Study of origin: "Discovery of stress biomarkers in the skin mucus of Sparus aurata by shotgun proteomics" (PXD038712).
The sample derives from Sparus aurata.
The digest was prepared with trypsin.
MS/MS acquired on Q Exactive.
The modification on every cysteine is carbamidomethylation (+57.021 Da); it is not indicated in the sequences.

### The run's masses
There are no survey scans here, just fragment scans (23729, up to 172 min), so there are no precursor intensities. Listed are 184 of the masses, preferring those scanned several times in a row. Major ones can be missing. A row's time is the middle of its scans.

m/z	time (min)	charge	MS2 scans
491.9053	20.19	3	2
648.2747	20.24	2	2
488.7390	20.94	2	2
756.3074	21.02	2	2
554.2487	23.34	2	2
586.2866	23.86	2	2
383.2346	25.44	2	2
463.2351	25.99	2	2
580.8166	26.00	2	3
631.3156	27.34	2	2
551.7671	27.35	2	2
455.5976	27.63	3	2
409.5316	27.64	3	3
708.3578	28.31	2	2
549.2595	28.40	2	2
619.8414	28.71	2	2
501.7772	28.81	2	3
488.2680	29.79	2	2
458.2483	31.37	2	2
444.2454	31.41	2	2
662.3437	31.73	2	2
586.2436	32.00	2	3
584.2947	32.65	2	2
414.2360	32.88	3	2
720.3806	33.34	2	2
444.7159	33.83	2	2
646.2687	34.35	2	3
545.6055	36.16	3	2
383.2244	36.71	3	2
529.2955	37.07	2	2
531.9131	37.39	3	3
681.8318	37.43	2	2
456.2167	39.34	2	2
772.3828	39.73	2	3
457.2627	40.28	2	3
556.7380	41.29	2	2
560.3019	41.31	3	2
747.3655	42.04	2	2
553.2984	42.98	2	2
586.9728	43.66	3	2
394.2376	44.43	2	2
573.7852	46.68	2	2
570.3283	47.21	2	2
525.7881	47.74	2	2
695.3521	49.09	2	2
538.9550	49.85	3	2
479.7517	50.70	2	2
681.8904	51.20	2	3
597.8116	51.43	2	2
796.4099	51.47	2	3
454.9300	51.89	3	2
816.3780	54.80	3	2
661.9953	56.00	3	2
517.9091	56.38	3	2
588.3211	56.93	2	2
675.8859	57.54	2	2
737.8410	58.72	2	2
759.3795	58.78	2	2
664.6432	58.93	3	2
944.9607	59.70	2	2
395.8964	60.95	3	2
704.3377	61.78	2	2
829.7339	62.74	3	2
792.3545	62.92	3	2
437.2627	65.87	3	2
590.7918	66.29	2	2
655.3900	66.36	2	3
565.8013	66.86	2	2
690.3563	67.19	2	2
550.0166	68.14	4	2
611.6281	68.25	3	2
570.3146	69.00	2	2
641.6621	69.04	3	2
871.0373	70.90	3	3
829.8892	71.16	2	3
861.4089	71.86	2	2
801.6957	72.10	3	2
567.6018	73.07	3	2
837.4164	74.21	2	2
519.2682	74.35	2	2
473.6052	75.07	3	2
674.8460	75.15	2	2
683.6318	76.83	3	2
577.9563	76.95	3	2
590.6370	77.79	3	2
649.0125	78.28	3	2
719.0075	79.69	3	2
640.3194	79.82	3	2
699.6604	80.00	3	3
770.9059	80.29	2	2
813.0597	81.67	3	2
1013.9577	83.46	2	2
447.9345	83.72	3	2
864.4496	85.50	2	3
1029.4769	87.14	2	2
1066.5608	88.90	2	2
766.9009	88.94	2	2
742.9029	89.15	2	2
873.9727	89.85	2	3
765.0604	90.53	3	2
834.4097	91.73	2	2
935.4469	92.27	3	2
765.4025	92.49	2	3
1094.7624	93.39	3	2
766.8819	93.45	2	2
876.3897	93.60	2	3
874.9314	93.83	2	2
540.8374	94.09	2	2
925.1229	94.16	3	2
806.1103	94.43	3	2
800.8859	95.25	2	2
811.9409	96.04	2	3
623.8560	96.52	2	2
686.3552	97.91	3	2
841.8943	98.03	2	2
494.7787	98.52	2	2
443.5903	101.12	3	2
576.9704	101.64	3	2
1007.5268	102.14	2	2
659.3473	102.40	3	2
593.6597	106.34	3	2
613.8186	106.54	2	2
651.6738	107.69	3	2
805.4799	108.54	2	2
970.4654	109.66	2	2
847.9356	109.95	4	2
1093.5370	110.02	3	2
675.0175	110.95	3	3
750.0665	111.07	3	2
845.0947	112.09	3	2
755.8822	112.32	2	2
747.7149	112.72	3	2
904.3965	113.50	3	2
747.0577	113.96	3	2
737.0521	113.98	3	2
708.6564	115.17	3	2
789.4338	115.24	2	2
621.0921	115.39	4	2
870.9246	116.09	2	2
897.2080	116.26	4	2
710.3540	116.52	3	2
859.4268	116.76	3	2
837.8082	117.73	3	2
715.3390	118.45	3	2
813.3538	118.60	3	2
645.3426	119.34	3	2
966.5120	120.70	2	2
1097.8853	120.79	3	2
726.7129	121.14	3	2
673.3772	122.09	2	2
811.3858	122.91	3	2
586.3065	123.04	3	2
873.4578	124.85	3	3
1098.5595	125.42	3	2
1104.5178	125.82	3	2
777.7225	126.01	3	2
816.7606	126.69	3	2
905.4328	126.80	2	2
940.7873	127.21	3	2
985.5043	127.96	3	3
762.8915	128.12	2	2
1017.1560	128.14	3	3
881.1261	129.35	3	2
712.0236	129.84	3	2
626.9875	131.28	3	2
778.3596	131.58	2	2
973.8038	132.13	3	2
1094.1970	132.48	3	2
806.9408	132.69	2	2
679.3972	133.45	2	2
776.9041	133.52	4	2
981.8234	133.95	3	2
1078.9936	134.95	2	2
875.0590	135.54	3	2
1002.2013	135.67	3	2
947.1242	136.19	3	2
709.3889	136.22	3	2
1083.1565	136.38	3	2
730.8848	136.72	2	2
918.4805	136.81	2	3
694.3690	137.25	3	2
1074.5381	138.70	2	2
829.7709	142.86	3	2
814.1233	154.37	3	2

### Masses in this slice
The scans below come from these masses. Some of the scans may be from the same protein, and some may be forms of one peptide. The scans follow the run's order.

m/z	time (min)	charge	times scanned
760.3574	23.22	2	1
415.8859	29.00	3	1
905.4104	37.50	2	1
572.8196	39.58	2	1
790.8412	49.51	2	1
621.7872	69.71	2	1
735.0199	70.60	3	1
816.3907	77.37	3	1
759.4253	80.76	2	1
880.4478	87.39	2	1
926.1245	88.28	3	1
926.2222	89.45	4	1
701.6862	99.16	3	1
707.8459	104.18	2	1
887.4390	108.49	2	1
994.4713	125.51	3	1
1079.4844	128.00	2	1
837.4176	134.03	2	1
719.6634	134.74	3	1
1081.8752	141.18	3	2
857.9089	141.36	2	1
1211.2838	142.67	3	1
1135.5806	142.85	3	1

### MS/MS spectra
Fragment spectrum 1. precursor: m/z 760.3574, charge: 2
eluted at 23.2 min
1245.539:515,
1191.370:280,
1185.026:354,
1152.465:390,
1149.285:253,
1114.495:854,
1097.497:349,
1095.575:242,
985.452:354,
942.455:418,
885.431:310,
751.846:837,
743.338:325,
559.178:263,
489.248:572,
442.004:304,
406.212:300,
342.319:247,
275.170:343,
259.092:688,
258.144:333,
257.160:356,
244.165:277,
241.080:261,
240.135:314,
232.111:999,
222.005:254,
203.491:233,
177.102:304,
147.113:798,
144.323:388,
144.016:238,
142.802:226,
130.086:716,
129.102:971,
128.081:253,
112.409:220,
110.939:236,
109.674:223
Rank 1: EELEQREAEMQK
Estimated confidence: 0.90
Source protein: Eukaryotic translation initiation factor 3 subunit A (EIF3A, A0A671XTV4)
Identified fragments: 147.113 -> y(1)+, 275.170 -> y(2)+, 406.212 -> y(3)+, 259.092 -> b(2)+, 985.452 -> b(8)+, 1114.495 -> b(9)+, 1245.539 -> b(10)+, 129.102 -> y(1)-H2O+, 130.086 -> y(1)-NH3+, 257.160 -> y(2)-H2O+, 258.144 -> y(2)-NH3+, 241.080 -> b(2)-H2O+, 751.846 -> precursor-NH3++

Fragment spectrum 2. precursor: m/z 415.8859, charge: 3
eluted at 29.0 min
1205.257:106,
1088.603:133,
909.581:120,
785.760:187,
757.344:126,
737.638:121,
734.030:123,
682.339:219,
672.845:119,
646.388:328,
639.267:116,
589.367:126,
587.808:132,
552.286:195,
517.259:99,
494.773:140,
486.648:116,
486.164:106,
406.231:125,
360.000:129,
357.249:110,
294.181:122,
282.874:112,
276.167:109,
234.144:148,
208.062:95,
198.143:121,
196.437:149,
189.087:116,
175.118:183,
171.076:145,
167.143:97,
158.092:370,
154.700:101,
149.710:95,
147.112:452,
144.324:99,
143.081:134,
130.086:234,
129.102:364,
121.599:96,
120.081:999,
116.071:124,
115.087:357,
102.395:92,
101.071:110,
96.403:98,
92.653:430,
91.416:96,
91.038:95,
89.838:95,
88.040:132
Rank 1: AADDRLEQLSK
Estimated confidence: 0.99
Source protein: CAP-Gly domain containing linker protein 1 (CLIP1, A0A671VVG4)
Identified fragments: 147.112 -> y(1)+, 234.144 -> y(2)+, 494.773 -> y(8)++, 552.286 -> y(9)++, 587.808 -> y(10)++, 143.081 -> b(2)+, 129.102 -> y(1)-H2O+, 130.086 -> y(1)-NH3+, 115.087 -> a(2)+, 88.040 -> Imm-D, 101.071 -> Imm-Q

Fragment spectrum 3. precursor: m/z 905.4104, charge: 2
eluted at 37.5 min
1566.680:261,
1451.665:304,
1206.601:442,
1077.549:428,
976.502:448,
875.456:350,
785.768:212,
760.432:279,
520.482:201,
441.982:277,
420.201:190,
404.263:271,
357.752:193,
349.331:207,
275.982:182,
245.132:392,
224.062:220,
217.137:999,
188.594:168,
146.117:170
Rank 1: MLDDEETTDNELRTK
Estimated confidence: 0.99
Source protein: Programmed cell death 6-interacting protein (pdcd6ip, A0A671U1Q6)
Identified fragments: 404.263 -> y(3)+, 760.432 -> y(6)+, 875.456 -> y(7)+, 976.502 -> y(8)+, 1077.549 -> y(9)+, 1206.601 -> y(10)+, 245.132 -> b(2)+, 217.137 -> a(2)+

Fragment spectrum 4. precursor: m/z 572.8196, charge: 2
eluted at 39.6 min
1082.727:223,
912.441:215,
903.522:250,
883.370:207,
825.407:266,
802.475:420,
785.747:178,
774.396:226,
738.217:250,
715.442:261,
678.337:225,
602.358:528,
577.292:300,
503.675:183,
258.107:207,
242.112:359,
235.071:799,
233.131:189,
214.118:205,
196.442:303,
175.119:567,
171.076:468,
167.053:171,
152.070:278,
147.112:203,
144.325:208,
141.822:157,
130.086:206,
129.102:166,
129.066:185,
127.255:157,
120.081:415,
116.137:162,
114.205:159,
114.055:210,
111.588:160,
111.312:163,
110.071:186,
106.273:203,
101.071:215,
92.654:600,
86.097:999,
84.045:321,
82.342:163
Rank 1: [Acetyl]-AGATSLEAVKR
Estimated confidence: 0.99
Source protein: Tropomyosin 1 (TPM1, A0A671XSG1)
Identified fragments: 175.119 -> y(1)+, 602.358 -> y(5)+, 715.442 -> y(6)+, 802.475 -> y(7)+, 903.522 -> y(8)+, 114.055 -> b(1)+, 171.076 -> b(2)+, 242.112 -> b(3)+, 214.118 -> a(3)+, 84.045 -> Imm-E-H2O, 86.097 -> Imm-L/I

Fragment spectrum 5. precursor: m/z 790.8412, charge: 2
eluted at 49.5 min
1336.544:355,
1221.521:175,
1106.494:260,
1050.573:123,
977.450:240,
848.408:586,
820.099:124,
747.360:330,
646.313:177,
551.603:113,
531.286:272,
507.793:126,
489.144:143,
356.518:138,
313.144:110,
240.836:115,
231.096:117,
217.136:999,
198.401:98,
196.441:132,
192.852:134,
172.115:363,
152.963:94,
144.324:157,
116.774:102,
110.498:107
Compared with scan 3, this peptide measures about 229.14 Da lighter. Shifted by that mass: scan 3's y(6)+ to 531.286 (y(4)+ here), y(7)+ to 646.313 (y(5)+ here), y(8)+ to 747.360 (y(6)+ here), y(9)+ to 848.408 (y(7)+ here), y(10)+ to 977.450 (y(8)+ here).
Rank 1: MLDDEETTDNELR
Estimated confidence: 0.99
Source protein: Programmed cell death 6-interacting protein (pdcd6ip, A0A671U1Q6)
Identified fragments: 531.286 -> y(4)+, 646.313 -> y(5)+, 747.360 -> y(6)+, 848.408 -> y(7)+, 977.450 -> y(8)+, 1106.494 -> y(9)+, 1221.521 -> y(10)+, 1336.544 -> y(11)+, 217.136 -> a(2)+, 231.096 -> internal-ET, 489.144 -> internal-DDEE

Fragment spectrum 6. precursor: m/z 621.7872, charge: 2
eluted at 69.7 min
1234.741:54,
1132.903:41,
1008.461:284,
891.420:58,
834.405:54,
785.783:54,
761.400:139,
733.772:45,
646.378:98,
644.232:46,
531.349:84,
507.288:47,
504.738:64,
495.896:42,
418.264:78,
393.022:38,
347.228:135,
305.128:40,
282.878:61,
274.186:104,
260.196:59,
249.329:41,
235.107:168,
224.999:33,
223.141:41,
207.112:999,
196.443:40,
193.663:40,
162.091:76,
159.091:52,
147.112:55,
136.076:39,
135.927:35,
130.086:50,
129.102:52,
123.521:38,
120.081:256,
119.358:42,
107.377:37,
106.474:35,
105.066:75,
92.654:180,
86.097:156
Rank 1: SFSCDDLASLK
Estimated confidence: 0.99
Source protein: Proteasome activator complex subunit 1 (PSME1, A0A671VJZ2)
Identified fragments: 147.112 -> y(1)+, 260.196 -> y(2)+, 347.228 -> y(3)+, 418.264 -> y(4)+, 531.349 -> y(5)+, 646.378 -> y(6)+, 761.400 -> y(7)+, 1008.461 -> y(9)+, 504.738 -> y(9)++, 235.107 -> b(2)+, 129.102 -> y(1)-H2O+, 130.086 -> y(1)-NH3+, 207.112 -> a(2)+, 86.097 -> Imm-L/I, 120.081 -> Imm-F

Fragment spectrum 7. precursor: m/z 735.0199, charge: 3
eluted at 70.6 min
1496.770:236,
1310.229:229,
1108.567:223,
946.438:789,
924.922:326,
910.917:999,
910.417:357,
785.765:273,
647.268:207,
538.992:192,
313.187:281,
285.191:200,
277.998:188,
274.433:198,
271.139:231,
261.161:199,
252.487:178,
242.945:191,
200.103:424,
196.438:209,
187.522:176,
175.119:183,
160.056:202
Rank 1: unidentified

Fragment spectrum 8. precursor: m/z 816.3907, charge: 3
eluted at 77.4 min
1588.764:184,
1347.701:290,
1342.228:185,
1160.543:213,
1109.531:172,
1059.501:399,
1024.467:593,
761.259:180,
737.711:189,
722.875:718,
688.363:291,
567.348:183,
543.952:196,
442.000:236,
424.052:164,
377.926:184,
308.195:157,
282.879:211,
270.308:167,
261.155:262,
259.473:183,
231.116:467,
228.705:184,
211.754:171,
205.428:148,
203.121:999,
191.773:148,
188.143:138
Rank 1: MVVDLSEEEKNENLEGDAALNK
Estimated confidence: 0.60
Source protein: SGT1 homolog, MIS12 kinetochore complex assembly cochaperone (SUGT1, A0A671WQ40), if the peptide is right
Identified fragments: 261.155 -> y(2)+, 688.363 -> y(7)+, 1059.501 -> y(19)++, 231.116 -> b(2)+, 1160.543 -> b(10)+, 203.121 -> a(2)+

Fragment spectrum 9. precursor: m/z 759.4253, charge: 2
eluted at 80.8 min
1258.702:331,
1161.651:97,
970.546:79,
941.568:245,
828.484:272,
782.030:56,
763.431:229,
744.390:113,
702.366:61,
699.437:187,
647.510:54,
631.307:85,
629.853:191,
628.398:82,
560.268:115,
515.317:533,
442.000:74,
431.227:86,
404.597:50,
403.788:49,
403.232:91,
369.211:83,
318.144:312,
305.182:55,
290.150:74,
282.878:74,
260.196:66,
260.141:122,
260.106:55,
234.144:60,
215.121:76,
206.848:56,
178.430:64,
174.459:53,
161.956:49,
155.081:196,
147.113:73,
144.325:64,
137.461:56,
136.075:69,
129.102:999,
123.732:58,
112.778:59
Rank 1: MKPGYLEALPGTLK
Estimated confidence: 0.99
Source protein: glutathione transferase (GSTM3, A0A671TME4)
Identified fragments: 147.113 -> y(1)+, 260.196 -> y(2)+, 515.317 -> y(5)+, 628.398 -> y(6)+, 699.437 -> y(7)+, 828.484 -> y(8)+, 941.568 -> y(9)+, 1161.651 -> y(11)+, 1258.702 -> y(12)+, 629.853 -> y(12)++, 260.141 -> b(2)+, 129.102 -> y(1)-H2O+, 318.144 -> internal-PGY, 369.211 -> internal-LPGT, 431.227 -> internal-PGYL, 560.268 -> internal-PGYLE, 631.307 -> internal-PGYLEA, 136.075 -> Imm-Y

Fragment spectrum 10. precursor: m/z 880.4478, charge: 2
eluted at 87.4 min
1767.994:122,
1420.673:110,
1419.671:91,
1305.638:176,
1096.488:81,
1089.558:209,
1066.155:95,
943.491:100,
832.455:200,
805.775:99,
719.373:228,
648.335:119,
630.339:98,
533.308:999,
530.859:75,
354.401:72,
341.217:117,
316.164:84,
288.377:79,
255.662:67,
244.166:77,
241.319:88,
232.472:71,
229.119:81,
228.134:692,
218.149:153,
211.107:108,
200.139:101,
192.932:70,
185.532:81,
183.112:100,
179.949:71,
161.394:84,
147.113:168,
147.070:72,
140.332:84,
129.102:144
Rank 1: LNINSEEQLADPAFAK
Estimated confidence: 0.99
Source protein: Cell division cycle 5-like protein (CDC5L, A0A671VPG4)
Identified fragments: 147.113 -> y(1)+, 218.149 -> y(2)+, 533.308 -> y(5)+, 648.335 -> y(6)+, 719.373 -> y(7)+, 832.455 -> y(8)+, 1089.558 -> y(10)+, 1305.638 -> y(12)+, 1419.671 -> y(13)+, 228.134 -> b(2)+, 341.217 -> b(3)+, 129.102 -> y(1)-H2O+, 943.491 -> y(9)-NH3+, 211.107 -> b(2)-NH3+, 200.139 -> a(2)+, 316.164 -> internal-PAF, 1420.673 -> y(13)+ isotope

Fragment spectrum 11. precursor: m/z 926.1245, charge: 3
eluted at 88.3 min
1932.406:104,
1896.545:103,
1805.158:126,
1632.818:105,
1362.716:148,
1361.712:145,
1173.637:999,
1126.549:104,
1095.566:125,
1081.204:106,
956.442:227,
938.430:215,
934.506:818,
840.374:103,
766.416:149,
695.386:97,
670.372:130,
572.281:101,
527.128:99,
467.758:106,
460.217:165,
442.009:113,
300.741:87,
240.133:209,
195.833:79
Rank 1: EPSAPNFNVPAYQSTPAAPAAGPTPAPR
Estimated confidence: 0.60
Source protein: Programmed cell death 6-interacting protein (pdcd6ip, A0A671U1Q6), if the peptide is right
Identified fragments: 695.386 -> y(7)+, 766.416 -> y(8)+, 934.506 -> y(10)+, 467.758 -> y(10)++, 1173.637 -> y(13)+, 1361.712 -> y(15)+, 956.442 -> b(9)+, 938.430 -> b(9)-H2O+, 240.133 -> internal-PAA, 460.217 -> internal-PAYQ, 572.281 -> internal-PNFNV, 1362.716 -> y(15)+ isotope

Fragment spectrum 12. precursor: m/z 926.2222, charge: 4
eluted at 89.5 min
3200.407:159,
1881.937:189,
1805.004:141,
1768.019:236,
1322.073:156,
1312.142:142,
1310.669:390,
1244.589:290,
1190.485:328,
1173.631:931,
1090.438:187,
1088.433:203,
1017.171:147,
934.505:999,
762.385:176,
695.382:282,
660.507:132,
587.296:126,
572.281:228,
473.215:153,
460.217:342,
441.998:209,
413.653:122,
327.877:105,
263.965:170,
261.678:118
Rank 1: ELQQSIAREPSAPNFNVPAYQSTPAAPAAGPTPAPR
Estimated confidence: 0.60
Source protein: Programmed cell death 6-interacting protein (pdcd6ip, A0A671U1Q6), if the peptide is right
Identified fragments: 695.382 -> y(7)+, 934.505 -> y(10)+, 1173.631 -> y(13)+, 1310.669 -> b(12)+, 1881.937 -> b(17)+, 460.217 -> internal-PAYQ, 473.215 -> internal-PNFN, 572.281 -> internal-PNFNV

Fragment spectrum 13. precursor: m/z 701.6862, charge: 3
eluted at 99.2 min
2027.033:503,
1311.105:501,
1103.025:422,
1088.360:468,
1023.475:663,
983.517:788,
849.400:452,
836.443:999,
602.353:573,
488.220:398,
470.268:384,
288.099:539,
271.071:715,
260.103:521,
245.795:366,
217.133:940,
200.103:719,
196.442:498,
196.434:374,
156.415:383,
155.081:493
Rank 1: GAALDVHETEPFSFSTGPLK
Estimated confidence: 0.90
Source protein: C-terminal binding protein 1 (ctbp1, A0A671VHQ3)
Identified fragments: 602.353 -> y(6)+, 836.443 -> y(8)+, 983.517 -> y(9)+, 200.103 -> b(3)+, 1023.475 -> b(10)+

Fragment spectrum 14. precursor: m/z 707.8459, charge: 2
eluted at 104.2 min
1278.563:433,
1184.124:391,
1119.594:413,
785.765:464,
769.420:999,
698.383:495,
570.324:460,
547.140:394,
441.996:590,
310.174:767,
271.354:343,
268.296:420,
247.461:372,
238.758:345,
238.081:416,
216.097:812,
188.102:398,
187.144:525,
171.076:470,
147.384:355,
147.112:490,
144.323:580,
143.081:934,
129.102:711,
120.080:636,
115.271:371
Rank 1: NTSDDIAQFLYK
Estimated confidence: 0.99
Source protein: Cytohesin 1a (CYTH1, A0A671YRR8)
Identified fragments: 147.112 -> y(1)+, 310.174 -> y(2)+, 570.324 -> y(4)+, 698.383 -> y(5)+, 769.420 -> y(6)+, 216.097 -> b(2)+, 129.102 -> y(1)-H2O+, 188.102 -> a(2)+, 120.080 -> Imm-F

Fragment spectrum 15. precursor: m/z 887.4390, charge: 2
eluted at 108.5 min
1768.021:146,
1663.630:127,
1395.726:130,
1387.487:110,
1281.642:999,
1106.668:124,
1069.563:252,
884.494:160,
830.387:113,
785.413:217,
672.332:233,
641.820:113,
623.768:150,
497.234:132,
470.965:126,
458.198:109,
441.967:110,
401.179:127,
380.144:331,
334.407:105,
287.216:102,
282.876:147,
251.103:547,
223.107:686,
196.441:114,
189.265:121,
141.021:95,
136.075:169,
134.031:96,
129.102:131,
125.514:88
Rank 1: unknown

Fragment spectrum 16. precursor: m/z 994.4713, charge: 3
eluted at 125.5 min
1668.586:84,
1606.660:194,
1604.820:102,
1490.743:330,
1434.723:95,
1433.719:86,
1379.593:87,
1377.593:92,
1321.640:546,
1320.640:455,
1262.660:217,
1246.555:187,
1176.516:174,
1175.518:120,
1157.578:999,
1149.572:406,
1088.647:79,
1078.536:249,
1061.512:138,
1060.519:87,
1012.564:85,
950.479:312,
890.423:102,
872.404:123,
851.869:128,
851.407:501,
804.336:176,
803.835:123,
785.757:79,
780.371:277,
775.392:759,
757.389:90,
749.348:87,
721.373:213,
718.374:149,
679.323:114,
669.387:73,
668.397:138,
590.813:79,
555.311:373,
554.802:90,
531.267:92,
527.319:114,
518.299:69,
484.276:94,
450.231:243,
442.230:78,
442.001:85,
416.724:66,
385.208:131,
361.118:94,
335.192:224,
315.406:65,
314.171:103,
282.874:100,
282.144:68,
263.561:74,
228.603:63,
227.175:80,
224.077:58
Rank 1: ILGRSDDDSSEAMNDILAQVATNTETSK
Estimated confidence: 0.99
Source protein: AP-1 complex subunit gamma (AP1G1, A0A671XXD9)
Identified fragments: 335.192 -> y(3)+, 679.323 -> y(6)+, 780.371 -> y(7)+, 851.407 -> y(8)+, 950.479 -> y(9)+, 1078.536 -> y(10)+, 1149.572 -> y(11)+, 1262.660 -> y(12)+, 1604.820 -> y(15)+, 227.175 -> b(2)+, 757.389 -> b(7)+, 872.404 -> b(8)+, 1175.518 -> b(11)+, 1246.555 -> b(12)+, 1377.593 -> b(13)+, 1606.660 -> b(15)+, 803.835 -> b(15)++, 1060.519 -> y(10)-H2O+, 1061.512 -> y(10)-NH3+, 851.869 -> b(16)-NH3++, 361.118 -> internal-MND, 804.336 -> b(15)++ isotope, 1176.516 -> b(11)+ isotope

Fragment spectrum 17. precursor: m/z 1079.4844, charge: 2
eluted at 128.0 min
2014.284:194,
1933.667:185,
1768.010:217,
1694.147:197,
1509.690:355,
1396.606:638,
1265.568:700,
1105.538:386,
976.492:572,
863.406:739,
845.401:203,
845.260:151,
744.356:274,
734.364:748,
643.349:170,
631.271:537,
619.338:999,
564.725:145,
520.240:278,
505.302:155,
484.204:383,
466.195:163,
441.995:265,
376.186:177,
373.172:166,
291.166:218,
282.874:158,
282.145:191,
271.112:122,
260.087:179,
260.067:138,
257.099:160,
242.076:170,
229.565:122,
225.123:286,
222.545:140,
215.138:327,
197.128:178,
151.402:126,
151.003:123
Rank 1: EIGSDFLMCEIEN[Deamidated]GGTLGSK
Estimated confidence: 0.99
Source protein: Pyruvate kinase (PKM, A0A671VT28)
Identified fragments: 291.166 -> y(3)+, 505.302 -> y(5)+, 619.338 -> y(7)+, 734.364 -> y(8)+, 863.406 -> y(9)+, 976.492 -> y(10)+, 1105.538 -> y(11)+, 1265.568 -> y(12)+, 1396.606 -> y(13)+, 1509.690 -> y(14)+, 845.401 -> y(9)-H2O+, 225.123 -> b(2)-H2O+, 282.145 -> b(3)-H2O+, 484.204 -> b(5)-H2O+, 631.271 -> b(6)-H2O+, 744.356 -> b(7)-H2O+, 215.138 -> a(2)+, 242.076 -> internal-GSD-H2O, 260.087 -> internal-GSD, 373.172 -> internal-IGSD, 376.186 -> internal-DFL

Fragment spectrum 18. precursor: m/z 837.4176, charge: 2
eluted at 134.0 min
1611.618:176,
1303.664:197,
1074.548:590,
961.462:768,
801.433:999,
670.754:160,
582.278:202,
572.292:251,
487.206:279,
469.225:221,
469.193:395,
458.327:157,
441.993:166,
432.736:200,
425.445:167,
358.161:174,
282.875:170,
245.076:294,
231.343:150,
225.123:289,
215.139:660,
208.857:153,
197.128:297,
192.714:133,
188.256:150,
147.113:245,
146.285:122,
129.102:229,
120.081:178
Rank 1: ELEDLLCPLEESVK
Estimated confidence: 0.90
Source protein: Nuclear pore glycoprotein p62 (NUP62, A0A671YQY3)
Identified fragments: 147.113 -> y(1)+, 801.433 -> y(7)+, 961.462 -> y(8)+, 1074.548 -> y(9)+, 487.206 -> b(4)+, 129.102 -> y(1)-H2O+, 225.123 -> b(2)-H2O+, 469.193 -> b(4)-H2O+, 582.278 -> b(5)-H2O+, 215.139 -> a(2)+, 245.076 -> internal-ED, 358.161 -> internal-LED, 469.225 -> internal-PLEE

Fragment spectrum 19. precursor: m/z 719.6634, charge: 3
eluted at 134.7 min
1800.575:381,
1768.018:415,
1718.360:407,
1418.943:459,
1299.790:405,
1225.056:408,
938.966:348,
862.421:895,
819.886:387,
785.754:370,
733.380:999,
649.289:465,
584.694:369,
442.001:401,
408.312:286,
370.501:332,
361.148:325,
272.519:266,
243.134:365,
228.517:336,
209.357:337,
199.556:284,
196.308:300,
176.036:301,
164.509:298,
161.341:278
Rank 1: EIGSDFLMCEIENGGTLGSK
Estimated confidence: 0.60
Source protein: Pyruvate kinase (PKM, A0A671VT28), if the peptide is right
Identified fragments: 733.380 -> y(8)+, 862.421 -> y(9)+, 243.134 -> b(2)+, 649.289 -> b(6)+, 819.886 -> y(15)-NH3++

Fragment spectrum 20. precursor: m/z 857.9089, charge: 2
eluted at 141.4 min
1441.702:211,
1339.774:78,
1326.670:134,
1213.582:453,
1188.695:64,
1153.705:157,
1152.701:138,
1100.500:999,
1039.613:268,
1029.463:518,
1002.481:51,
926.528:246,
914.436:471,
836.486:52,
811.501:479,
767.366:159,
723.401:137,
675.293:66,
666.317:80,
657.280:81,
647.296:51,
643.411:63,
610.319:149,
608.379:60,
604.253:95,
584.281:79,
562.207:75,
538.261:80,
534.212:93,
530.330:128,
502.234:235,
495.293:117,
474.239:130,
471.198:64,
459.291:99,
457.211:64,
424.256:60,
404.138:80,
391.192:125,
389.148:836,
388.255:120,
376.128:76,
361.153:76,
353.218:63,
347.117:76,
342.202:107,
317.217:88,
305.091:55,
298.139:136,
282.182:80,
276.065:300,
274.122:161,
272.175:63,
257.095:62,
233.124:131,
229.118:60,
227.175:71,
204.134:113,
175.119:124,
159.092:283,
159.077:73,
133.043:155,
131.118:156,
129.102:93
Rank 1: ICDLLADFTQFSER
Estimated confidence: 0.99
Source protein: Adenylosuccinate synthetase isozyme 2 (ADSS2, A0A671YIF1)
Identified fragments: 175.119 -> y(1)+, 391.192 -> y(3)+, 538.261 -> y(4)+, 666.317 -> y(5)+, 767.366 -> y(6)+, 914.436 -> y(7)+, 1029.463 -> y(8)+, 1100.500 -> y(9)+, 1213.582 -> y(10)+, 1326.670 -> y(11)+, 1441.702 -> y(12)+, 274.122 -> b(2)+, 389.148 -> b(3)+, 502.234 -> b(4)+, 361.153 -> a(3)+, 474.239 -> a(4)+, 227.175 -> internal-LL, 229.118 -> internal-DL, 276.065 -> internal-CD, 342.202 -> internal-DLL, 133.043 -> Imm-C(cam)
Probably mixed in: ASGCWLLDPALAAALGK (2+), giving 159.077 -> b(2)+, 204.134 -> y(2)+, 317.217 -> y(3)+, 376.128 -> b(4)+, 388.255 -> y(4)+, 459.291 -> y(5)+, 530.330 -> y(6)+, 562.207 -> b(5)+, 643.411 -> y(7)+, 675.293 -> b(6)+, 811.501 -> y(9)+, 926.528 -> y(10)+, 1039.613 -> y(11)+, 1152.701 -> y(12)+

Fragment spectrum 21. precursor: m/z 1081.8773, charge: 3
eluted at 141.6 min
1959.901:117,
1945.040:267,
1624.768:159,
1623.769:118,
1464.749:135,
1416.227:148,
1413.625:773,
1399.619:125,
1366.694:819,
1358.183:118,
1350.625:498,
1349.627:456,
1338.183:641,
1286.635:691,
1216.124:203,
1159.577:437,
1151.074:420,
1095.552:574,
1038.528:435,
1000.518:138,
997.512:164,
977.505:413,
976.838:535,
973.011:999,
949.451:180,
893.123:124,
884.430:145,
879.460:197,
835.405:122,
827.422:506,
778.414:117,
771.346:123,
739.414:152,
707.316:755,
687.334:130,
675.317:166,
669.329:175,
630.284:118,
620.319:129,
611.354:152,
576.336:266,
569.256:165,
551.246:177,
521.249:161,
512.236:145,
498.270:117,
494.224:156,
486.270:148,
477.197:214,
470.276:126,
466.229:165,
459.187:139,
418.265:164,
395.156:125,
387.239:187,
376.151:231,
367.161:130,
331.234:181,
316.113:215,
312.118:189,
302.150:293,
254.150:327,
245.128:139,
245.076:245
Rank 1: EDAPVGPFLQNMPSEQIRNQLTAMSASLAK
Estimated confidence: 0.99
Source protein: Eukaryotic translation initiation factor 3 subunit A (EIF3A, A0A671XTV4)
Identified fragments: 331.234 -> y(3)+, 418.265 -> y(4)+, 576.336 -> y(6)+, 778.414 -> y(8)+, 879.460 -> y(9)+, 973.011 -> y(18)++, 1038.528 -> y(19)++, 1095.552 -> y(20)++, 1159.577 -> y(21)++, 1216.124 -> y(22)++, 1338.183 -> y(24)++, 1366.694 -> y(25)++, 1416.227 -> y(26)++, 1464.749 -> y(27)++, 976.838 -> y(27)+++, 1000.518 -> y(28)+++, 245.076 -> b(2)+, 316.113 -> b(3)+, 512.236 -> b(5)+, 569.256 -> b(6)+, 1151.074 -> y(21)-NH3++, 1358.183 -> y(25)-NH3++, 395.156 -> b(4)-H2O+, 494.224 -> b(5)-H2O+, 551.246 -> b(6)-H2O+, 245.128 -> internal-PF, 254.150 -> internal-PVG, 302.150 -> internal-GPF, 486.270 -> internal-PFLQ, 498.270 -> internal-PVGPF, 611.354 -> internal-PVGPFL

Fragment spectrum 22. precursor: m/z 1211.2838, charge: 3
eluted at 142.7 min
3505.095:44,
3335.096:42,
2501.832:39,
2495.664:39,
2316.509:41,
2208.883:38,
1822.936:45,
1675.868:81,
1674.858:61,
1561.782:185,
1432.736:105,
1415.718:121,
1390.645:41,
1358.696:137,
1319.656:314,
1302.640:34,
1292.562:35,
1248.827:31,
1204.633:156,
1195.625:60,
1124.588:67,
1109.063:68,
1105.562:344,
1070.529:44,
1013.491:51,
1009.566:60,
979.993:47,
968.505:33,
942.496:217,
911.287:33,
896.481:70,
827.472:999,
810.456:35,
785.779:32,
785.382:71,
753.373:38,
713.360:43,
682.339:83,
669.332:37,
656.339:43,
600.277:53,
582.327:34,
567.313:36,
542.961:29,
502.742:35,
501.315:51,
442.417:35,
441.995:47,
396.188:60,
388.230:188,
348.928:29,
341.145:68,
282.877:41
Rank 1: LNSKPQDLLDAYGPPSNFLEIDVYDPQTIGVGR
Estimated confidence: 0.99
Source protein: Sorting nexin 12 (SNX12, A0A671VAL4)
Identified fragments: 388.230 -> y(4)+, 501.315 -> y(5)+, 827.472 -> y(8)+, 942.496 -> y(9)+, 1105.562 -> y(10)+, 1204.633 -> y(11)+, 1319.656 -> y(12)+, 1432.736 -> y(13)+, 1561.782 -> y(14)+, 1674.858 -> y(15)+, 968.505 -> y(17)++, 1109.063 -> y(20)++, 896.481 -> b(8)+, 1009.566 -> b(9)+, 1124.588 -> b(10)+, 1195.625 -> b(11)+, 1358.696 -> b(12)+, 1415.718 -> b(13)+, 810.456 -> y(8)-NH3+, 1302.640 -> y(12)-NH3+, 341.145 -> internal-PQD, 396.188 -> internal-PPSN, 567.313 -> internal-PQDLL, 656.339 -> internal-PPSNFL, 682.339 -> internal-PQDLLD, 1675.868 -> y(15)+ isotope

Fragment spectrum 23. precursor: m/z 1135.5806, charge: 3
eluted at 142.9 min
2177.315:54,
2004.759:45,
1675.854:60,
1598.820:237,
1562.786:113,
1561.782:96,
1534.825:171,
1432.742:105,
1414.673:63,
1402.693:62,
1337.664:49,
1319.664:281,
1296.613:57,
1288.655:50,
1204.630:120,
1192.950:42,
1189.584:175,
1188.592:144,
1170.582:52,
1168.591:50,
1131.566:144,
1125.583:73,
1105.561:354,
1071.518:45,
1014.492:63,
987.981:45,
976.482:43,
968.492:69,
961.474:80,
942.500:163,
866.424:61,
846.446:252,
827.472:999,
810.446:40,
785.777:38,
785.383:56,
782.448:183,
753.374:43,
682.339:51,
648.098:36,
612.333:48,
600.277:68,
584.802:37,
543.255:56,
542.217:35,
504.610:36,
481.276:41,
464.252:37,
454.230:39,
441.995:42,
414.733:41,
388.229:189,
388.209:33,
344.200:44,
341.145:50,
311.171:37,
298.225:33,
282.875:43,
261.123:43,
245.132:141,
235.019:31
Relative to scan 22, the neutral mass is about 227.11 Da lighter. The peaks in common include scan 22's y(4)+, y(8)+, y(9)+, y(10)+, y(11)+, y(12)+, y(13)+ and y(14)+. Shifted by that mass: scan 22's b(12)+ to 1131.566 (b(10)+ here), b(13)+ to 1188.592 (b(11)+ here).
Rank 1: SKPQDLLDAYGPPSNFLEIDVYDPQTIGVGR
Estimated confidence: 0.90
Source protein: Sorting nexin 12 (SNX12, A0A671VAL4)
Identified fragments: 388.229 -> y(4)+, 827.472 -> y(8)+, 942.500 -> y(9)+, 1105.561 -> y(10)+, 1204.630 -> y(11)+, 1319.664 -> y(12)+, 1432.742 -> y(13)+, 1561.782 -> y(14)+, 1131.566 -> b(10)+, 1188.592 -> b(11)+, 810.446 -> y(8)-NH3+, 1170.582 -> b(11)-H2O+, 341.145 -> internal-PQD, 454.230 -> internal-PQDL, 543.255 -> internal-PPSNF, 682.339 -> internal-PQDLLD, 1562.786 -> y(14)+ isotope

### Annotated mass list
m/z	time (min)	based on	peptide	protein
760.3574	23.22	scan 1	EELEQREAEMQK	EIF3A
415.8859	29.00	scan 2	AADDRLEQLSK	CLIP1
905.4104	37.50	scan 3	MLDDEETTDNELRTK	pdcd6ip
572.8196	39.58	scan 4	[Acetyl]-AGATSLEAVKR	TPM1
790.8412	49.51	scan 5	MLDDEETTDNELR	pdcd6ip
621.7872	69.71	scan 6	SFSCDDLASLK	PSME1
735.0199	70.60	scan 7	unlabelled	-
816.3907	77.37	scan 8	MVVDLSEEEKNENLEGDAALNK (uncertain)	SUGT1, if the peptide is right
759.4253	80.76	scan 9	MKPGYLEALPGTLK	GSTM3
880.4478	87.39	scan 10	LNINSEEQLADPAFAK	CDC5L
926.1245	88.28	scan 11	EPSAPNFNVPAYQSTPAAPAAGPTPAPR (uncertain)	pdcd6ip, if the peptide is right
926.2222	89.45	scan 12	ELQQSIAREPSAPNFNVPAYQSTPAAPAAGPTPAPR (uncertain)	pdcd6ip, if the peptide is right
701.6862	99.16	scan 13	GAALDVHETEPFSFSTGPLK	ctbp1
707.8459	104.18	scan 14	NTSDDIAQFLYK	CYTH1
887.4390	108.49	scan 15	unlabelled	-
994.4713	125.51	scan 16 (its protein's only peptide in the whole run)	ILGRSDDDSSEAMNDILAQVATNTETSK	AP1G1 (rests on one peptide)
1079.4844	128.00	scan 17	EIGSDFLMCEIEN[Deamidated]GGTLGSK	PKM
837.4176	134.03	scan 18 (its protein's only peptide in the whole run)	ELEDLLCPLEESVK	NUP62 (rests on one peptide)
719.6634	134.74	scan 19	EIGSDFLMCEIENGGTLGSK (uncertain)	PKM, if the peptide is right
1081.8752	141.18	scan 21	EDAPVGPFLQNMPSEQIRNQLTAMSASLAK	EIF3A
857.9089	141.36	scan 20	ICDLLADFTQFSER	ADSS2
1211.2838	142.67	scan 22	LNSKPQDLLDAYGPPSNFLEIDVYDPQTIGVGR	SNX12
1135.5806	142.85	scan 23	SKPQDLLDAYGPPSNFLEIDVYDPQTIGVGR	SNX12

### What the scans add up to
- Scans 1 and 21: 2 peptides of Eukaryotic translation initiation factor 3 subunit A (EIF3A, A0A671XTV4). These scans cover residues 503-532 and 592-603 of its 1231 residues.
- Scans 3 and 5: 2 peptides of Programmed cell death 6-interacting protein (pdcd6ip, A0A671U1Q6). These scans cover residues 456-470 of its 935 residues. Scans 11 and 12 may belong here too.
- Scans 22 and 23: 2 peptides of Sorting nexin 12 (SNX12, A0A671VAL4). These scans cover residues 10-42 of its 160 residues.